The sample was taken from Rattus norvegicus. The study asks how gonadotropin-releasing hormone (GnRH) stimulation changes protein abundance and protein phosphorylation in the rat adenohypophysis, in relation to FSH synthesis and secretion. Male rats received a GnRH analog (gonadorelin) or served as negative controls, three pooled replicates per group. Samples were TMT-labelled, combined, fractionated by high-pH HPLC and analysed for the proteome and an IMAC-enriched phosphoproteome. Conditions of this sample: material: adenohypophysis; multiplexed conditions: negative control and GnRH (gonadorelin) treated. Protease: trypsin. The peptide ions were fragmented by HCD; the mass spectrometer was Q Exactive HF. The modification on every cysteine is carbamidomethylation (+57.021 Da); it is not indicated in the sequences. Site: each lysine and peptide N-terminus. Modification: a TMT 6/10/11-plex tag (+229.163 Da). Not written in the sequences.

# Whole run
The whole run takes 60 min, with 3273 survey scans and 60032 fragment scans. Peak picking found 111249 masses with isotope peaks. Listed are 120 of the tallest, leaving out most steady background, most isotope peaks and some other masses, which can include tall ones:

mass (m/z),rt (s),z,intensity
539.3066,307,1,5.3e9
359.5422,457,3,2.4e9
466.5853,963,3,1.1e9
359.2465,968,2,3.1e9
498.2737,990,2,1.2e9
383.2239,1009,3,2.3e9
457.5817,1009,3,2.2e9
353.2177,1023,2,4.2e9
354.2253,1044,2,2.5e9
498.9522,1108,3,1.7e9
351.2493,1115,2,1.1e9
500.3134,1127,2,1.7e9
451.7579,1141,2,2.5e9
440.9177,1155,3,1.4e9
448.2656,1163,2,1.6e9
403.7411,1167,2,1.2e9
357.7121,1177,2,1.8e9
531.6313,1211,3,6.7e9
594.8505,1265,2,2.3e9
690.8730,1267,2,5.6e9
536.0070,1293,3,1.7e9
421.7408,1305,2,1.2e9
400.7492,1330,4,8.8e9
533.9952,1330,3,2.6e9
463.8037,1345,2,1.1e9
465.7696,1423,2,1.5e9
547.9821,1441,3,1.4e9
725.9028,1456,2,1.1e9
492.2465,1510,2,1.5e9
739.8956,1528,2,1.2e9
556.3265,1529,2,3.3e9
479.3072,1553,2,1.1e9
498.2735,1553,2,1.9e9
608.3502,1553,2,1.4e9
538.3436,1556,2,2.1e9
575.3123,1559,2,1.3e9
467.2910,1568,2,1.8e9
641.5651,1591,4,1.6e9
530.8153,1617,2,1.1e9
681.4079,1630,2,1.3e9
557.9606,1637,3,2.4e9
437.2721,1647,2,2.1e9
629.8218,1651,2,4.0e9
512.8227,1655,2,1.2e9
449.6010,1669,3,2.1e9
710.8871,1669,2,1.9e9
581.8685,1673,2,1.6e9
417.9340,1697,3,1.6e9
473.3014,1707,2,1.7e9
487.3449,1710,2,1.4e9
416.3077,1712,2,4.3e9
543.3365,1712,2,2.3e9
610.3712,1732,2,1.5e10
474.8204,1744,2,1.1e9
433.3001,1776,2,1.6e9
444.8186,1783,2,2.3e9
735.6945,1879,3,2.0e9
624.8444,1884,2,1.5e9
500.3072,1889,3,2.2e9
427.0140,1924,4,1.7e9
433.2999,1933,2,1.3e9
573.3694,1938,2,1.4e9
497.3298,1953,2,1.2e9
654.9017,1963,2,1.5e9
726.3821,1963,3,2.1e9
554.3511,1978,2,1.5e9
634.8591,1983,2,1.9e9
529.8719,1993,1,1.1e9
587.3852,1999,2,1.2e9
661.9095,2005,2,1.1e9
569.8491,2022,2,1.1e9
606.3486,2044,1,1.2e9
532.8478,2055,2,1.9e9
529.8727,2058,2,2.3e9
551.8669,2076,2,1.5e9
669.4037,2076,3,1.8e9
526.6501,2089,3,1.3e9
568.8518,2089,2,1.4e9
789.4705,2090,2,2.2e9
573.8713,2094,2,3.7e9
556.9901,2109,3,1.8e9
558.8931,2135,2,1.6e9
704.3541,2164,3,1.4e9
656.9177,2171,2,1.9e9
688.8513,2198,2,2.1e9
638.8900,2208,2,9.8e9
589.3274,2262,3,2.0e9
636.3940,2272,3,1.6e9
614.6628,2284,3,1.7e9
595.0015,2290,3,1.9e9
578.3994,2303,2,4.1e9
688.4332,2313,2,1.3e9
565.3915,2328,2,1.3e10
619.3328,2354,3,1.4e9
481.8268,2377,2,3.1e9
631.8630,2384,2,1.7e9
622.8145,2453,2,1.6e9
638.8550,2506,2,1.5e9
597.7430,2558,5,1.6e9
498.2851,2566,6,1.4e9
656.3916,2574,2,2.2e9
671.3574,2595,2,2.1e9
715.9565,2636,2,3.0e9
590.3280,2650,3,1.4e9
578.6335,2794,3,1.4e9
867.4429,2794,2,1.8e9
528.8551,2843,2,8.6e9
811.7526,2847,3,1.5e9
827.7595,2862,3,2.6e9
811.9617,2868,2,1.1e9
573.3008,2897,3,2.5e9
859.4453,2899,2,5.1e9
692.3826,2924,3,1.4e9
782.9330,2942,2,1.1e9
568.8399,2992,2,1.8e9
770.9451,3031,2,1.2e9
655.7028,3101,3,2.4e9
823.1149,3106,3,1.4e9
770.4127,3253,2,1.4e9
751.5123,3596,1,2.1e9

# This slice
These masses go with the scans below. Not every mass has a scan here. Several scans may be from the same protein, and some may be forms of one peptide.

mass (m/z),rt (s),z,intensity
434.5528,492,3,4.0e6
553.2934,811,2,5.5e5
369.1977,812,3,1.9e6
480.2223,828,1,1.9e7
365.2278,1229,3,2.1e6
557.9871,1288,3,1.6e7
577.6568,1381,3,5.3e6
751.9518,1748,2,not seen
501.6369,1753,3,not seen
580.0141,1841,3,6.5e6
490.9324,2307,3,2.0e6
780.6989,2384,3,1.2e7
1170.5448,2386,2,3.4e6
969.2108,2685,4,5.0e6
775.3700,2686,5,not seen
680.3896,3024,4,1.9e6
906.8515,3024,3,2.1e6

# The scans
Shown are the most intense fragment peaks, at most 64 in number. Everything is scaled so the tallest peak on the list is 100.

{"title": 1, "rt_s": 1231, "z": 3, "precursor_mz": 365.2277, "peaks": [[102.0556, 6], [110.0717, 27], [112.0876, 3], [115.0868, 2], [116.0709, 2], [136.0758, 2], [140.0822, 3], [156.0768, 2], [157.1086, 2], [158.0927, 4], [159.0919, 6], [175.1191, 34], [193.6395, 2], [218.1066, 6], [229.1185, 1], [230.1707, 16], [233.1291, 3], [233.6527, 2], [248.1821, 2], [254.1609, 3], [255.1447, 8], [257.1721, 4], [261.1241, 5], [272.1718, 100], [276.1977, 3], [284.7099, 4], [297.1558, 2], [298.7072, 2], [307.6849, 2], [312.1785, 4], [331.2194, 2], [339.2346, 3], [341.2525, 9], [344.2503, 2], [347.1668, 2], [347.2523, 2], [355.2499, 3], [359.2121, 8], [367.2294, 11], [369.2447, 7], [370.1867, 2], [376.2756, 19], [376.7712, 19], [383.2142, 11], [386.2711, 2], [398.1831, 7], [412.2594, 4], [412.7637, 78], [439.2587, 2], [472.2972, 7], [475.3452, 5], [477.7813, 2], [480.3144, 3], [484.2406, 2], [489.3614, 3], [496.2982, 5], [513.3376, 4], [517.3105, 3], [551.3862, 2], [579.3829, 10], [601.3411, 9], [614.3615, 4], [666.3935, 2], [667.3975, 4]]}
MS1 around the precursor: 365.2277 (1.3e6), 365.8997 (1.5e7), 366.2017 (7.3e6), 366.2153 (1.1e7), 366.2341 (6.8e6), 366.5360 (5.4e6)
Best hit: HLPTQLR, 0.65
Protein: Condensin complex subunit 1 (Ncapd2, A6ILS7), if the peptide is right
Peak identities: 110.0717 -> imm H | 112.0876 -> imm R-NH3 | 157.1086 -> y1-H2O | 158.0927 -> y1-NH3 | 175.1191 -> y1 | 230.1707 -> tag ion | 307.6849 -> y5^2+ | 339.2346 -> a1 | 367.2294 -> b1 | 480.3144 -> b2 | 517.3105 -> y4 | 614.3615 -> y5

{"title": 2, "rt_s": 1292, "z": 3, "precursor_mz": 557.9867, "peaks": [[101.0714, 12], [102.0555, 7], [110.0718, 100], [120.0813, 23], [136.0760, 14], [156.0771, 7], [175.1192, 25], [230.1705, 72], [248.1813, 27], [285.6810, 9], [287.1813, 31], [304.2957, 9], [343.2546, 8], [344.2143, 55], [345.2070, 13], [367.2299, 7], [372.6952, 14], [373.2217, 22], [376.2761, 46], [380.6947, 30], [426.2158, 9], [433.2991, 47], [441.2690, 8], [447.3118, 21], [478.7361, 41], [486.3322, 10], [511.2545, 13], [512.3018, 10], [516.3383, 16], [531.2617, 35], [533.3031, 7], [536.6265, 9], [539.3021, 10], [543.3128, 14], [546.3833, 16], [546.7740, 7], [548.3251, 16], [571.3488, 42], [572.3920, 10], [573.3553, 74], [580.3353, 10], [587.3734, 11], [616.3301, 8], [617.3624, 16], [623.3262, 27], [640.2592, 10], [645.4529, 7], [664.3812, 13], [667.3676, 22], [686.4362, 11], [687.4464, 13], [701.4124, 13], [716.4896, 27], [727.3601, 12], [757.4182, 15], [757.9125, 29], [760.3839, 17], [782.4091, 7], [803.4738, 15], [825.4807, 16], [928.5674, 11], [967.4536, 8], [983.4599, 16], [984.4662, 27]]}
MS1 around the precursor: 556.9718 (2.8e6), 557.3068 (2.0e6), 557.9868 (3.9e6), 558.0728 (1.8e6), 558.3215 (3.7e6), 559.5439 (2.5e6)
Best hit: DAN[Deamidated]GRPDAVVAK, 0.99
Protein: Ubiquitin carboxyl-terminal hydrolase 4 (Usp4, B2GUZ1)
Peak identities: 230.1705 -> tag ion | 372.6952 -> b5^2+ | 376.2761 -> y1 | 447.3118 -> y2 | 478.7361 -> b7^2+ | 531.2617 -> b3 | 546.3833 -> y3 | 571.3488 -> y9^2+ | 645.4529 -> y4 | 664.3812 -> y11^2+ | 716.4896 -> y5 | 727.3601 -> b5-NH3 | 928.5674 -> y7

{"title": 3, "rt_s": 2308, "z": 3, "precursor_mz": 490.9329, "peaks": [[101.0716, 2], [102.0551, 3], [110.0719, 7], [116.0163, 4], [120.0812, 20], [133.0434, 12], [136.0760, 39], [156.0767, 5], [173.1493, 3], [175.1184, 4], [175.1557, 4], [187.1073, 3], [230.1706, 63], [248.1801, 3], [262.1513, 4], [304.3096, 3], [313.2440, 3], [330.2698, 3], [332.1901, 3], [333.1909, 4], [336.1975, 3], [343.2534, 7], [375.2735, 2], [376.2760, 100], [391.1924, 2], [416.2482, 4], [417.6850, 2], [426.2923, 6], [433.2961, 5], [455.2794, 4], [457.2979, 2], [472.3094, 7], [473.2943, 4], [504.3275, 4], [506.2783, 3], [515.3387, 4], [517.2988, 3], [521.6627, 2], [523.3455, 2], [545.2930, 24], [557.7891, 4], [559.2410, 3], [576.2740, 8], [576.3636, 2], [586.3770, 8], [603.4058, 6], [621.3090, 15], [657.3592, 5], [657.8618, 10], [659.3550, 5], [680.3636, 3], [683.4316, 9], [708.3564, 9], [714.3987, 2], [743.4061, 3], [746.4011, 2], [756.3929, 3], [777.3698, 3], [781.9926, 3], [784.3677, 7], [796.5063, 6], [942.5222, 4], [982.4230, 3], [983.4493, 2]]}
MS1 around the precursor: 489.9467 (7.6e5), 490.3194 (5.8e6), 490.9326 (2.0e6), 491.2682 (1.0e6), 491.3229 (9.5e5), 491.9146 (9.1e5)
Best hit: WEYCNLK, 0.98
Protein: Plasminogen (Plg, Q01177)
Peak identities: 102.0551 -> imm E | 133.0434 -> imm C(cam) | 136.0760 -> imm Y | 230.1706 -> tag ion | 376.2760 -> y1 | 416.2482 -> b1 | 517.2988 -> a2 | 545.2930 -> b2 | 586.3770 -> y3-NH3 | 603.4058 -> y3 | 680.3636 -> a3 | 708.3564 -> b3 | 746.4011 -> y4-NH3 | 982.4230 -> b5
Further peaks fit a co-eluting peptide: FEDYLNAESR, charge 3, m/z 491.58; its peaks: 175.1184 -> y1 | 262.1513 -> y2 | 391.1924 -> y3 | 506.2783 -> b2 | 576.2740 -> y5 | 621.3090 -> b3 | 784.3677 -> b4

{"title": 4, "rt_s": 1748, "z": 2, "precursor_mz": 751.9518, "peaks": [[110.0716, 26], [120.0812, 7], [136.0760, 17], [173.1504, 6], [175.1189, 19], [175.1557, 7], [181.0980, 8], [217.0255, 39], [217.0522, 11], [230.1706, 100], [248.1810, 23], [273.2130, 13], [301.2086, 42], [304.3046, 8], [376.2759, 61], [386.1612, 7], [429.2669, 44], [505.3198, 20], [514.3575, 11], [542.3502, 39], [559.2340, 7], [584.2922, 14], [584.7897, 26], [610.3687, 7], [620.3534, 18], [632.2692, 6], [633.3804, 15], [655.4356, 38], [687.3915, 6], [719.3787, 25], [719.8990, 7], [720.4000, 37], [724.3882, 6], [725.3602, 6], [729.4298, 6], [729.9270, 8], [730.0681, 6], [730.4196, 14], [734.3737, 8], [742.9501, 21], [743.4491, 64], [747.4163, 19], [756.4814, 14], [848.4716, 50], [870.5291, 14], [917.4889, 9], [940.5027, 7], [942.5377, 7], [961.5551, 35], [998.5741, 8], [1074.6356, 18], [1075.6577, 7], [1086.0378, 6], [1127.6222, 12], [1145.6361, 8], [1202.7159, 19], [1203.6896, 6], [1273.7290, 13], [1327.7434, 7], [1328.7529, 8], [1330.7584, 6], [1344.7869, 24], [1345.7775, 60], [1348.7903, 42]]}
Best hit: AQLLTNQEK, 0.99
Protein: Mitochondrial ribosomal protein S30 (Mrps30, A0A8I6AUY4)
Peak identities: 230.1706 -> tag ion | 273.2130 -> a1 | 301.2086 -> b1 | 376.2759 -> y1 | 429.2669 -> b2 | 505.3198 -> y2 | 514.3575 -> a3 | 542.3502 -> b3 | 633.3804 -> y3 | 655.4356 -> b4 | 742.9501 -> precursor-H2O^2+ | 743.4491 -> precursor-NH3^2+ | 747.4163 -> y4 | 756.4814 -> b5 | 848.4716 -> y5 | 870.5291 -> b6 | 961.5551 -> y6 | 998.5741 -> b7 | 1074.6356 -> y7 | 1127.6222 -> b8

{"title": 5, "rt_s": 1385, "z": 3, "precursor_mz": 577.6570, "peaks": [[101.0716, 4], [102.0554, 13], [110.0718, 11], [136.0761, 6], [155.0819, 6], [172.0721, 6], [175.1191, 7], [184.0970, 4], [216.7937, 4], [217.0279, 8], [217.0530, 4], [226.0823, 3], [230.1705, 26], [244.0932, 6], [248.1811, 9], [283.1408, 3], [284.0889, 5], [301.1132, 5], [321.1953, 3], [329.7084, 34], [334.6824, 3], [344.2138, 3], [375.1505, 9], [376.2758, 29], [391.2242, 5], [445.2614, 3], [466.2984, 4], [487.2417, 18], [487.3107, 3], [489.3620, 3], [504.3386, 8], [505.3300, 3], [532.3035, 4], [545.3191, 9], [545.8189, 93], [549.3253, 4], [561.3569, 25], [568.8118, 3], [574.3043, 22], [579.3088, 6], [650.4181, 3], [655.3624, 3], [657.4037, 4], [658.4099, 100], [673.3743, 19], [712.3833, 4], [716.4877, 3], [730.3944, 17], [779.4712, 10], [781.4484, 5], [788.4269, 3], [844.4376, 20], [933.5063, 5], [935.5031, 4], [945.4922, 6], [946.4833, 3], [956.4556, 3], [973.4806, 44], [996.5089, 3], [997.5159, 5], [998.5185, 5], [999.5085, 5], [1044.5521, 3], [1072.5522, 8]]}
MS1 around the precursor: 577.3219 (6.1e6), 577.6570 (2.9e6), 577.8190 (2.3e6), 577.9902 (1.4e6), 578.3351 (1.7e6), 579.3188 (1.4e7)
Best hit: NTEVGNEVPGQK with an M+1 precursor, 0.99
Protein: protein-tyrosine-phosphatase (Ptprj, A0A0G2JXZ9)
Peak identities: 101.0716 -> imm Q | 102.0554 -> imm E | 155.0819 -> internal PG | 172.0721 -> internal GN | 226.0823 -> internal NE-H2O | 230.1705 -> tag ion | 244.0932 -> internal NE | 283.1408 -> internal PGQ | 301.1132 -> internal GNE | 321.1953 -> y4-NH3^2+ | 329.7084 -> y4^2+ | 344.2138 -> b1 | 376.2758 -> y1 | 445.2614 -> b2 | 487.3107 -> y2-NH3 | 504.3386 -> y2 | 561.3569 -> y3 | 574.3043 -> b3 | 655.3624 -> b4-H2O | 658.4099 -> y4 | 673.3743 -> b4 | 712.3833 -> b5-H2O | 730.3944 -> b5 | 844.4376 -> b6 | 945.4922 -> a7 | 956.4556 -> b7-NH3 | 973.4806 -> b7 | 1044.5521 -> a8 | 1072.5522 -> b8

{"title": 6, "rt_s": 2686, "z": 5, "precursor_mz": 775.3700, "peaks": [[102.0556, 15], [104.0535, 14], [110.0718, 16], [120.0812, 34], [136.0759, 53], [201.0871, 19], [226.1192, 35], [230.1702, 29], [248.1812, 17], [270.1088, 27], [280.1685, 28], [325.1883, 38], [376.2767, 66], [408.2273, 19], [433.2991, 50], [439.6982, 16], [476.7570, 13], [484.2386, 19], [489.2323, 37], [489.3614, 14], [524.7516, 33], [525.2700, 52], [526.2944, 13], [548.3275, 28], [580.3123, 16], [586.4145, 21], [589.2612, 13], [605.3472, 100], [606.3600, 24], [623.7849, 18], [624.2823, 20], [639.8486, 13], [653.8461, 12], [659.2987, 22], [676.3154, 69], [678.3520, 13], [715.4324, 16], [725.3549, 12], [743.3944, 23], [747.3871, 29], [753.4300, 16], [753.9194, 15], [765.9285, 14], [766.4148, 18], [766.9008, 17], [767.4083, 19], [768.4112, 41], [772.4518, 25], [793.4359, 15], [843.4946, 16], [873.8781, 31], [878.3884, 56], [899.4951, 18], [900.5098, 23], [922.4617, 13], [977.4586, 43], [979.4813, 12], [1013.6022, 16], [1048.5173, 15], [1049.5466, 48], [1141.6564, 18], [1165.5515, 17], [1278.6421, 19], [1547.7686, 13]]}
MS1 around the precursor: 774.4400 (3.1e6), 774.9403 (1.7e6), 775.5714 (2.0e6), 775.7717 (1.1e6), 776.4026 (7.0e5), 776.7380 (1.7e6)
Best hit: CSETGGGVAESAIVPQVPSAPGTSETDCMYGN[Deamidated]GK, 0.90
Protein: Plasminogen (Plg, Q01177)
Peak identities: 102.0556 -> imm E | 104.0535 -> imm M | 136.0759 -> imm Y | 226.1192 -> internal APG | 230.1702 -> tag ion | 325.1883 -> internal VPQ | 376.2767 -> y1 | 433.2991 -> y2 | 548.3275 -> y3 | 580.3123 -> internal PQVPSA | 605.3472 -> y4 | 768.4112 -> y5 | 873.8781 -> y14^2+ | 878.3884 -> b7 | 977.4586 -> b8 | 1547.7686 -> b14

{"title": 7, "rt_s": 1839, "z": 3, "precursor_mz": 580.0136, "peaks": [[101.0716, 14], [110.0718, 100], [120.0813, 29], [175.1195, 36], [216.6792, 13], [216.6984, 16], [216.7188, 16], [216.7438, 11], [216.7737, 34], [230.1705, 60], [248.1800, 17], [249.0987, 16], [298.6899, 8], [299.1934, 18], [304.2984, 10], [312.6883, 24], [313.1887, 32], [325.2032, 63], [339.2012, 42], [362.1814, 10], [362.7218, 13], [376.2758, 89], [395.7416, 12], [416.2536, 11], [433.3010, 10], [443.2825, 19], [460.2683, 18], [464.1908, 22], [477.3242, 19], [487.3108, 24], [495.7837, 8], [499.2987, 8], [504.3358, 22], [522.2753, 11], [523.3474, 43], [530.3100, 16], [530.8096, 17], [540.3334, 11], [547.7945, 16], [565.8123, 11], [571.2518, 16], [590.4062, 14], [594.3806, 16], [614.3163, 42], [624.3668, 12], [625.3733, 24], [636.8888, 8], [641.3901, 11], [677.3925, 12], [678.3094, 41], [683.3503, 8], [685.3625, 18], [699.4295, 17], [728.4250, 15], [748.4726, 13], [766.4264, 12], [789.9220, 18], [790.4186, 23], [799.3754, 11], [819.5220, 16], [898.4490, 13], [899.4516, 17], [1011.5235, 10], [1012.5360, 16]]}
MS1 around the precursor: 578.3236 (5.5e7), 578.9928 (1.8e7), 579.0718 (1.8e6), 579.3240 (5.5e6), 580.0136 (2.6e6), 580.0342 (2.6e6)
Best hit: VNPHLEAGTLTK, 0.99
Protein: Neuralized-like protein 4 (Neurl4, D4A198)
Peak identities: 110.0718 -> imm H | 230.1705 -> tag ion | 339.2012 -> b4^2+ | 376.2758 -> y1 | 395.7416 -> b5^2+ | 443.2825 -> b2 | 460.2683 -> b6^2+ | 477.3242 -> y2 | 495.7837 -> b7^2+ | 540.3334 -> b3 | 565.8123 -> b9-H2O^2+ | 590.4062 -> y3 | 677.3925 -> b4 | 748.4726 -> y5 | 819.5220 -> y6

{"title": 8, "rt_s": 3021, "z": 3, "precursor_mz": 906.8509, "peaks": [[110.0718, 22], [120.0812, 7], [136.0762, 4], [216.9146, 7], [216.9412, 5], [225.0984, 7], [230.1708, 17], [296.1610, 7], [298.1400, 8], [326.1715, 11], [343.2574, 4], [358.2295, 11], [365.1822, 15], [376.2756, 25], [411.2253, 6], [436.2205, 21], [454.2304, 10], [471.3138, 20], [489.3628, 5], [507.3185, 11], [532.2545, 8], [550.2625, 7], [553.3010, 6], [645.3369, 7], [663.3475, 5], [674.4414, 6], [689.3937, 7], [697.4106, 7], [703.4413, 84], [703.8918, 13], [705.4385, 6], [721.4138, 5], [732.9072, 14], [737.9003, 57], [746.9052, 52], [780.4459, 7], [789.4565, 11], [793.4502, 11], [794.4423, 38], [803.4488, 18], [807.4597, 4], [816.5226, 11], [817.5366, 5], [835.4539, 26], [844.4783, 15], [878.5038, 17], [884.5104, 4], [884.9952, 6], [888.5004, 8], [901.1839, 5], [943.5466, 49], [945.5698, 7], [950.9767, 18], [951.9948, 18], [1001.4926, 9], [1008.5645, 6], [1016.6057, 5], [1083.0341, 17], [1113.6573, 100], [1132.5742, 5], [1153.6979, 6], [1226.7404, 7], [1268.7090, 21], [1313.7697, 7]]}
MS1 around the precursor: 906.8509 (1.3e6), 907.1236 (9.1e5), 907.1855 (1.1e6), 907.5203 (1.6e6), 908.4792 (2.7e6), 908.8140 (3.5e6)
Best hit: QLPEFVPLDHSIPAEIPVMK, 0.99
Protein: Mitochondrial ribosomal protein S30 (Mrps30, A0A8I6AUY4)
Peak identities: 110.0718 -> imm H | 120.0812 -> imm F | 225.0984 -> internal HS | 230.1708 -> tag ion | 298.1400 -> internal PAE | 326.1715 -> internal PLD | 358.2295 -> b1 | 376.2756 -> y1 | 411.2253 -> internal IPAE | 471.3138 -> b2 | 507.3185 -> y2 | 550.2625 -> internal PLDHS | 663.3475 -> internal PLDHSI | 697.4106 -> b4 | 703.4413 -> y4 | 737.9003 -> b11-H2O^2+ | 746.9052 -> b11^2+ | 794.4423 -> b12-H2O^2+ | 803.4488 -> b12^2+ | 816.5226 -> y5 | 844.4783 -> b5 | 888.5004 -> y14^2+ | 901.1839 -> precursor-NH3^3+ | 943.5466 -> b6 | 945.5698 -> y6 | 1008.5645 -> b16^2+ | 1016.6057 -> y7 | 1113.6573 -> y8 | 1153.6979 -> b8 | 1226.7404 -> y9 | 1268.7090 -> b9 | 1313.7697 -> y10

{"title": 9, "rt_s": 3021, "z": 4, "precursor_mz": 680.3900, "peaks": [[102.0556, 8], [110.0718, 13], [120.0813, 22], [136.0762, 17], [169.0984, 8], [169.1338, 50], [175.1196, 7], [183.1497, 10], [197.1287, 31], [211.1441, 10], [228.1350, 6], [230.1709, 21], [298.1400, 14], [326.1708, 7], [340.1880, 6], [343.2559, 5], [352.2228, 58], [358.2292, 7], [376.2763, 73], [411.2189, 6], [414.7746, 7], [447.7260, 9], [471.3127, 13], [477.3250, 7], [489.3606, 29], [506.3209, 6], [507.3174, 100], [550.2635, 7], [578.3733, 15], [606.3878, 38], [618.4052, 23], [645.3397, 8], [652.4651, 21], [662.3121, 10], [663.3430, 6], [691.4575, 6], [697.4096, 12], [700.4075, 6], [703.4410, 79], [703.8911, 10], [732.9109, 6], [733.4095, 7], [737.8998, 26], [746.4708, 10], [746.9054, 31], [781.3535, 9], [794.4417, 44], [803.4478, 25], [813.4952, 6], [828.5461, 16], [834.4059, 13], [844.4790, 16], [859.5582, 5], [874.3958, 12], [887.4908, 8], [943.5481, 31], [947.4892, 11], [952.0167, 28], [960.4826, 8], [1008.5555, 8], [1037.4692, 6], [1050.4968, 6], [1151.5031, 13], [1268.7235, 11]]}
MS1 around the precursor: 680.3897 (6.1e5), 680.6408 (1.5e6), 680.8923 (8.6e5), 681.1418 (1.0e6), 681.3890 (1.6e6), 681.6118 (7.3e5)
The same neutral mass as scan 8, in a different charge state and at about the same time. The peaks in common include scan 8's b6, b9, b11^2+, b12^2+, b16^2+, y1, y2 and y4.
Best hit: QLPEFVPLDHSIPAEIPVMK, 0.99
Protein: Mitochondrial ribosomal protein S30 (Mrps30, A0A8I6AUY4)
Peak identities: 102.0556 -> imm E | 110.0718 -> imm H | 120.0813 -> imm F | 169.0984 -> internal PA | 169.1338 -> internal VP-CO | 183.1497 -> internal LP-CO | 197.1287 -> internal VP | 211.1441 -> internal LP | 230.1709 -> tag ion | 298.1400 -> internal PAE | 326.1708 -> internal PLD | 340.1880 -> internal LPE | 352.2228 -> y4^2+ | 358.2292 -> b1 | 376.2763 -> y1 | 471.3127 -> b2 | 507.3174 -> y2 | 550.2635 -> internal PLDHS | 606.3878 -> y3 | 663.3430 -> internal PLDHSI | 697.4096 -> b4 | 703.4410 -> y4 | 737.8998 -> b11-H2O^2+ | 746.9054 -> b11^2+ | 794.4417 -> b12-H2O^2+ | 803.4478 -> b12^2+ | 844.4790 -> b5 | 887.4908 -> b14^2+ | 943.5481 -> b6 | 952.0167 -> b15^2+ | 1008.5555 -> b16^2+ | 1268.7235 -> b9

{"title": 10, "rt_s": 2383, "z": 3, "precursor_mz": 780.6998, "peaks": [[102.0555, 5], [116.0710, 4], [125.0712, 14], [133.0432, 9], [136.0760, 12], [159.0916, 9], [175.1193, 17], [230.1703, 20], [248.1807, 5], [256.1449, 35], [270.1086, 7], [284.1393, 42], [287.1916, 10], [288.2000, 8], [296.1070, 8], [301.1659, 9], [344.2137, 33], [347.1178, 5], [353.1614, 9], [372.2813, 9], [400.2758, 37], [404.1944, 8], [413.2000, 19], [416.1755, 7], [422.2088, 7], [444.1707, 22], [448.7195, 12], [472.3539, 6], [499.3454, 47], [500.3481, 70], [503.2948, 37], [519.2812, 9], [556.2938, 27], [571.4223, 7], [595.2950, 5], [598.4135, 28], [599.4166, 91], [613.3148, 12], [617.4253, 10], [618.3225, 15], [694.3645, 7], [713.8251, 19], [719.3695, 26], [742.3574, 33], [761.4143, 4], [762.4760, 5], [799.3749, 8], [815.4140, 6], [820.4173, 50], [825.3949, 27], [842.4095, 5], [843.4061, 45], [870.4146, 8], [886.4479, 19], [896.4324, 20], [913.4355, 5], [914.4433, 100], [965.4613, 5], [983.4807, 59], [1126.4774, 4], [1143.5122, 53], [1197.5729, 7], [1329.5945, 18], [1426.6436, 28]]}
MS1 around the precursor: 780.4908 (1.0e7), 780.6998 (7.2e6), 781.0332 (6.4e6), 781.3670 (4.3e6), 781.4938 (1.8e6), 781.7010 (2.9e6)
Best hit: NPDGETAPWCYTTDSQLR, 0.99
Protein: Plasminogen (Plg, Q01177)
Peak identities: 102.0555 -> imm E | 133.0432 -> imm C(cam) | 136.0760 -> imm Y | 159.0916 -> imm W | 175.1193 -> y1 | 230.1703 -> tag ion | 256.1449 -> internal PW-CO | 270.1086 -> internal PDG | 284.1393 -> internal PW | 288.2000 -> y2 | 344.2137 -> b1 | 347.1178 -> internal WC | 444.1707 -> internal PWC | 503.2948 -> y4 | 556.2938 -> b3 | 613.3148 -> b4 | 618.3225 -> y5 | 713.8251 -> y11^2+ | 719.3695 -> y6 | 742.3574 -> b5 | 815.4140 -> a6 | 820.4173 -> y7 | 825.3949 -> b6-H2O | 843.4061 -> b6 | 886.4479 -> a7 | 896.4324 -> b7-H2O | 914.4433 -> b7 | 965.4613 -> y8-H2O | 983.4807 -> y8 | 1126.4774 -> y9-NH3 | 1143.5122 -> y9 | 1197.5729 -> b9 | 1329.5945 -> y10 | 1426.6436 -> y11

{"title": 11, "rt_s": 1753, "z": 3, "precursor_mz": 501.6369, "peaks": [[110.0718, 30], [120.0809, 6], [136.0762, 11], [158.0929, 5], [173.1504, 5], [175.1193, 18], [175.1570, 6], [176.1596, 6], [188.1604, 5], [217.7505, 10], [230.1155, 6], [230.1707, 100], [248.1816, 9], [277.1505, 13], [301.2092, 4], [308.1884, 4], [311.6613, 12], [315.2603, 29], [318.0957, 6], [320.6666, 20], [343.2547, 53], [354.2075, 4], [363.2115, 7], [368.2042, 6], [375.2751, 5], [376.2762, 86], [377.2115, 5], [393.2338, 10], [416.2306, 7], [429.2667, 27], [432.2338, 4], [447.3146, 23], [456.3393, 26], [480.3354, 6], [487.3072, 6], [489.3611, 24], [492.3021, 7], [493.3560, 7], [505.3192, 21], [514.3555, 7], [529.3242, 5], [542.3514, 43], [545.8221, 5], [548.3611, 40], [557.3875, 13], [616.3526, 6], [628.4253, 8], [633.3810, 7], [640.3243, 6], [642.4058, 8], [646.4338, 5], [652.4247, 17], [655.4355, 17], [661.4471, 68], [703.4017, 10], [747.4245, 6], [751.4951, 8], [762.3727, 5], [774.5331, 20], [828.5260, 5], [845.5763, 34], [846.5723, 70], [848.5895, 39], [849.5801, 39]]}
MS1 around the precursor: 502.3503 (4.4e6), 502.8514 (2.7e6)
Same neutral mass as scan 4, at another charge and at about the same time. The peaks in common include scan 4's b1, b2, b3, b4, y1, y2, y3 and y4.
Best hit: AQLLTNQEK, 0.99
Protein: Mitochondrial ribosomal protein S30 (Mrps30, A0A8I6AUY4)
Peak identities: 230.1707 -> tag ion | 301.2092 -> b1 | 308.1884 -> y3-H2O^2+ | 376.2762 -> y1 | 429.2667 -> b2 | 487.3072 -> y2-H2O | 505.3192 -> y2 | 514.3555 -> a3 | 542.3514 -> b3 | 616.3526 -> y3-NH3 | 633.3810 -> y3 | 655.4355 -> b4 | 747.4245 -> y4

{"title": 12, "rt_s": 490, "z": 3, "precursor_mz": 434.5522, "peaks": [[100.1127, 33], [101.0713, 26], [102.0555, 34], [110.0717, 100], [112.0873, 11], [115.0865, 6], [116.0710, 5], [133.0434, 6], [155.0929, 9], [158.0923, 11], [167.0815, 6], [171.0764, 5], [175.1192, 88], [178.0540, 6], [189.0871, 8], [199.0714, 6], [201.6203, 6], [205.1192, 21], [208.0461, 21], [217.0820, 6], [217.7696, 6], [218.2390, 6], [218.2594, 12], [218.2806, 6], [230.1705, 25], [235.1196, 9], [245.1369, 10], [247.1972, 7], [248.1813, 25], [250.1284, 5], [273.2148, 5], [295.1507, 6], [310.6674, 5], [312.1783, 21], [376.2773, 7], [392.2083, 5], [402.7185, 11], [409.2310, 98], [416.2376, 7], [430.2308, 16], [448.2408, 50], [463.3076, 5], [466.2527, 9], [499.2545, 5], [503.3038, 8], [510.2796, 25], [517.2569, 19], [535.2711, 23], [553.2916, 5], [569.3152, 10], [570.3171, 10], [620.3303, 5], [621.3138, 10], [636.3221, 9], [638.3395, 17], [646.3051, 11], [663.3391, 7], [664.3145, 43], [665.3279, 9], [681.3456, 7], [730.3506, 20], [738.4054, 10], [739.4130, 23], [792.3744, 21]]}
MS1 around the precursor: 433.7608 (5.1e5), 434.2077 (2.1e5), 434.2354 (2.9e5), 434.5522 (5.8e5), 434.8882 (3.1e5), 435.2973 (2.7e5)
Best hit: W[Dioxidation]SEQTPHR, 0.90
Protein: Plasminogen (Plg, Q01177)
Peak identities: 101.0713 -> imm Q | 102.0555 -> imm E | 110.0717 -> imm H | 112.0873 -> imm R-NH3 | 158.0923 -> y1-NH3 | 175.1192 -> y1 | 189.0871 -> internal SE-CO | 199.0714 -> internal SE-H2O | 205.1192 -> y3^2+ | 217.0820 -> internal SE | 230.1705 -> tag ion | 235.1196 -> internal PH | 295.1507 -> y2-NH3 | 310.6674 -> y5-H2O^2+ | 312.1783 -> y2 | 392.2083 -> y3-NH3 | 409.2310 -> y3 | 448.2408 -> b1 | 510.2796 -> y4 | 517.2569 -> b2-H2O | 535.2711 -> b2 | 620.3303 -> y5-H2O | 621.3138 -> y5-NH3 | 636.3221 -> a3 | 638.3395 -> y5 | 646.3051 -> b3-H2O | 664.3145 -> b3 | 792.3744 -> b4

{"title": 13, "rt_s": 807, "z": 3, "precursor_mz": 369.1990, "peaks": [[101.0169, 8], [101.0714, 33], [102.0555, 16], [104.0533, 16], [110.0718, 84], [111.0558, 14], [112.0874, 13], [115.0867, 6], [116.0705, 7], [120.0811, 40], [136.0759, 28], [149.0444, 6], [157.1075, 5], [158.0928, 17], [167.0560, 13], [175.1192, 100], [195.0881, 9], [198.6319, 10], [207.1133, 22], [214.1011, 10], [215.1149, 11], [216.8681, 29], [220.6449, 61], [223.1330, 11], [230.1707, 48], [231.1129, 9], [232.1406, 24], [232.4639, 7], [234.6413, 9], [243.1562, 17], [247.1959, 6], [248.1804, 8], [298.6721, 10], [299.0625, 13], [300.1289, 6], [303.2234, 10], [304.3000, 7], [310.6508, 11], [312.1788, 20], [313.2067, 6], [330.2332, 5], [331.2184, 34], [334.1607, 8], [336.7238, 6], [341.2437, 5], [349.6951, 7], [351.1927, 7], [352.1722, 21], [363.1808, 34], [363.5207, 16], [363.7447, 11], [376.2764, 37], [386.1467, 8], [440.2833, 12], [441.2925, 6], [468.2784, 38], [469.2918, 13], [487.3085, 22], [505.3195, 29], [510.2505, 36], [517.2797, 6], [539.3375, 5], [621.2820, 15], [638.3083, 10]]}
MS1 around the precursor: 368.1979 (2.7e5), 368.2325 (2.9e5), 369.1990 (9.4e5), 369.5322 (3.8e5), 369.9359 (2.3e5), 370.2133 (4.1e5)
Best hit: THQFMGR, 0.99
Protein: Sodium/potassium-transporting ATPase subunit beta-2 (Atp1b2, P13638)
Peak identities: 101.0714 -> imm Q | 104.0533 -> imm M | 110.0718 -> imm H | 112.0874 -> imm R-NH3 | 120.0811 -> imm F | 157.1075 -> y1-H2O | 158.0928 -> y1-NH3 | 175.1192 -> y1 | 215.1149 -> y2-NH3 | 230.1707 -> tag ion | 232.1406 -> y2 | 234.6413 -> b2^2+ | 298.6721 -> b3^2+ | 303.2234 -> a1 | 331.2184 -> b1 | 363.1808 -> y3 | 363.5207 -> precursor-NH3^3+ | 440.2833 -> a2 | 468.2784 -> b2 | 510.2505 -> y4 | 621.2820 -> y5-NH3 | 638.3083 -> y5

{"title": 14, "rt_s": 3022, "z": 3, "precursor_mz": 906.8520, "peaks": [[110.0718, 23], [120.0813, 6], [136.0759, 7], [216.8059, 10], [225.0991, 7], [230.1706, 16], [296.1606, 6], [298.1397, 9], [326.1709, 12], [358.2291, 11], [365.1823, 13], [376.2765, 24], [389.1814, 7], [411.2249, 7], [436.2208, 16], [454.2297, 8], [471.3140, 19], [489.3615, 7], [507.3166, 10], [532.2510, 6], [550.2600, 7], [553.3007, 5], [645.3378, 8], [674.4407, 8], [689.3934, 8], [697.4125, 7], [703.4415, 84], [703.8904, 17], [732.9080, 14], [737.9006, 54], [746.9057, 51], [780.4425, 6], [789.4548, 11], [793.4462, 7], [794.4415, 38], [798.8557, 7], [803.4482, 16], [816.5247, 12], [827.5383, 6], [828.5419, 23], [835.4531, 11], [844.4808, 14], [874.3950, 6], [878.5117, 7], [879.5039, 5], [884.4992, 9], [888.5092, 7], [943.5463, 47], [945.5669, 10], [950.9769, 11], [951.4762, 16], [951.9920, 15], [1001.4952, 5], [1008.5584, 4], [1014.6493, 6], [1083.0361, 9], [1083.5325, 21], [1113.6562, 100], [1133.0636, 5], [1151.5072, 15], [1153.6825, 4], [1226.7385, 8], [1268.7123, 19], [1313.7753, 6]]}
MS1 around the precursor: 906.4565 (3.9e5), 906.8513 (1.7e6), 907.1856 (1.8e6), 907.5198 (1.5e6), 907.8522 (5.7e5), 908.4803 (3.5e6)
The same neutral mass as scan 9, in a different charge state and at about the same time. The peaks in common include scan 9's b6, b9, b11^2+, b12^2+, b16^2+, y1, y2 and y4.
Best hit: QLPEFVPLDHSIPAEIPVMK, 0.99
Protein: Mitochondrial ribosomal protein S30 (Mrps30, A0A8I6AUY4)
Peak identities: 110.0718 -> imm H | 120.0813 -> imm F | 225.0991 -> internal HS | 230.1706 -> tag ion | 298.1397 -> internal PAE | 326.1709 -> internal PLD | 358.2291 -> b1 | 376.2765 -> y1 | 411.2249 -> internal IPAE | 471.3140 -> b2 | 507.3166 -> y2 | 550.2600 -> internal PLDHS | 697.4125 -> b4 | 703.4415 -> y4 | 737.9006 -> b11-H2O^2+ | 746.9057 -> b11^2+ | 794.4415 -> b12-H2O^2+ | 803.4482 -> b12^2+ | 816.5247 -> y5 | 844.4808 -> b5 | 879.5039 -> y14-H2O^2+ | 888.5092 -> y14^2+ | 943.5463 -> b6 | 945.5669 -> y6 | 1008.5584 -> b16^2+ | 1113.6562 -> y8 | 1153.6825 -> b8 | 1226.7385 -> y9 | 1268.7123 -> b9 | 1313.7753 -> y10

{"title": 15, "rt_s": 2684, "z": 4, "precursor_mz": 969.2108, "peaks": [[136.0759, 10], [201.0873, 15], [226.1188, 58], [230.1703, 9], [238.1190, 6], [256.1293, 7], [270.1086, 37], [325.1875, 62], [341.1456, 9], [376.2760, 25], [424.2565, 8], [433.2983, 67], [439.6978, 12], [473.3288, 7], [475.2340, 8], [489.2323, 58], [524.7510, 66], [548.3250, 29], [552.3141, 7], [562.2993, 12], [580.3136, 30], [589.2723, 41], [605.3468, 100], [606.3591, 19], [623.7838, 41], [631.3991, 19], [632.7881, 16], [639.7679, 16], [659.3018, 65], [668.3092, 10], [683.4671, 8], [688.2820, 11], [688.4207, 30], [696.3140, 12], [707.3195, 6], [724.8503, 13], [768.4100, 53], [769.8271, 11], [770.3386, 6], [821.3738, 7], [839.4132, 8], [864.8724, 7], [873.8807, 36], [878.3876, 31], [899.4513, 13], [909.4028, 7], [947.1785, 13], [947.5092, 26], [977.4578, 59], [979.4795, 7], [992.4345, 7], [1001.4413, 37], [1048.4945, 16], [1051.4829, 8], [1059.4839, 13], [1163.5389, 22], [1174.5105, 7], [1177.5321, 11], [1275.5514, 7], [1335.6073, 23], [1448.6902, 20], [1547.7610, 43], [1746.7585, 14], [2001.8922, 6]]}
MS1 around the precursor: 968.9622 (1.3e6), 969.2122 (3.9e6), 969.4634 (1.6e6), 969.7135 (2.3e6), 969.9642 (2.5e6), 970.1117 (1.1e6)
Best hit: CSETGGGVAESAIVPQVPSAPGTSETDCMYGN[Deamidated]GK with an M+1 precursor, 0.90
Protein: Plasminogen (Plg, Q01177)
Peak identities: 136.0759 -> imm Y | 201.0873 -> internal AE | 226.1188 -> internal PQ | 230.1703 -> tag ion | 238.1190 -> internal PSA-H2O | 256.1293 -> internal PSA | 325.1875 -> internal VPQ | 376.2760 -> y1 | 424.2565 -> internal VPQV | 433.2983 -> y2 | 548.3250 -> y3 | 580.3136 -> internal PQVPSA | 605.3468 -> y4 | 707.3195 -> b4 | 768.4100 -> y5 | 821.3738 -> b6 | 864.8724 -> y14-H2O^2+ | 873.8807 -> y14^2+ | 878.3876 -> b7 | 899.4513 -> y6 | 909.4028 -> y15^2+ | 977.4578 -> b8 | 992.4345 -> y17-H2O^2+ | 1001.4413 -> y17^2+ | 1048.4945 -> b9 | 1059.4839 -> y7 | 1163.5389 -> y20^2+ | 1174.5105 -> y8 | 1177.5321 -> b10 | 1275.5514 -> y9 | 1335.6073 -> b12 | 1448.6902 -> b13 | 1547.7610 -> b14 | 1746.7585 -> y14 | 2001.8922 -> y17

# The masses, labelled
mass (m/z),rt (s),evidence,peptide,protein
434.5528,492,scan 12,W[Dioxidation]SEQTPHR,Plg
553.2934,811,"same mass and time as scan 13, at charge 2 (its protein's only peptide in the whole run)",THQFMGR,Atp1b2 (rests on one peptide)
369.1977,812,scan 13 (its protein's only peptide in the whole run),THQFMGR,Atp1b2 (rests on one peptide)
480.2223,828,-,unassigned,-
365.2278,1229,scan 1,HLPTQLR (uncertain),"Ncapd2, if the peptide is right"
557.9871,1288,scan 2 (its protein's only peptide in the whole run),DAN[Deamidated]GRPDAVVAK,Usp4 (rests on one peptide)
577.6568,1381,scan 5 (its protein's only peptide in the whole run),NTEVGNEVPGQK with an M+1 precursor,Ptprj (rests on one peptide)
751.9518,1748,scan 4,AQLLTNQEK,Mrps30
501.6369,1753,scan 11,AQLLTNQEK,Mrps30
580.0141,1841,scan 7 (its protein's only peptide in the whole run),VNPHLEAGTLTK,Neurl4 (rests on one peptide)
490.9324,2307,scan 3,WEYCNLK,Plg
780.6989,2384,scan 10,NPDGETAPWCYTTDSQLR,Plg
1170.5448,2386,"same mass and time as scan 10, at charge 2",NPDGETAPWCYTTDSQLR,Plg
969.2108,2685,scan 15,CSETGGGVAESAIVPQVPSAPGTSETDCMYGN[Deamidated]GK with an M+1 precursor,Plg
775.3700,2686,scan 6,CSETGGGVAESAIVPQVPSAPGTSETDCMYGN[Deamidated]GK,Plg
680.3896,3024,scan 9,QLPEFVPLDHSIPAEIPVMK,Mrps30
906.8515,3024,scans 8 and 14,QLPEFVPLDHSIPAEIPVMK,Mrps30

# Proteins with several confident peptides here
- Scans 3, 6, 10, 12 and 15: 4 peptides of Plasminogen (Plg, Q01177). These scans cover residues 299-306, 326-343, 446-452 and 454-487 of its 812 residues.
- Scans 4, 8, 9, 11 and 14: 2 peptides of Mitochondrial ribosomal protein S30 (Mrps30, A0A8I6AUY4). These scans cover residues 238-257 and 453-461 of its 467 residues.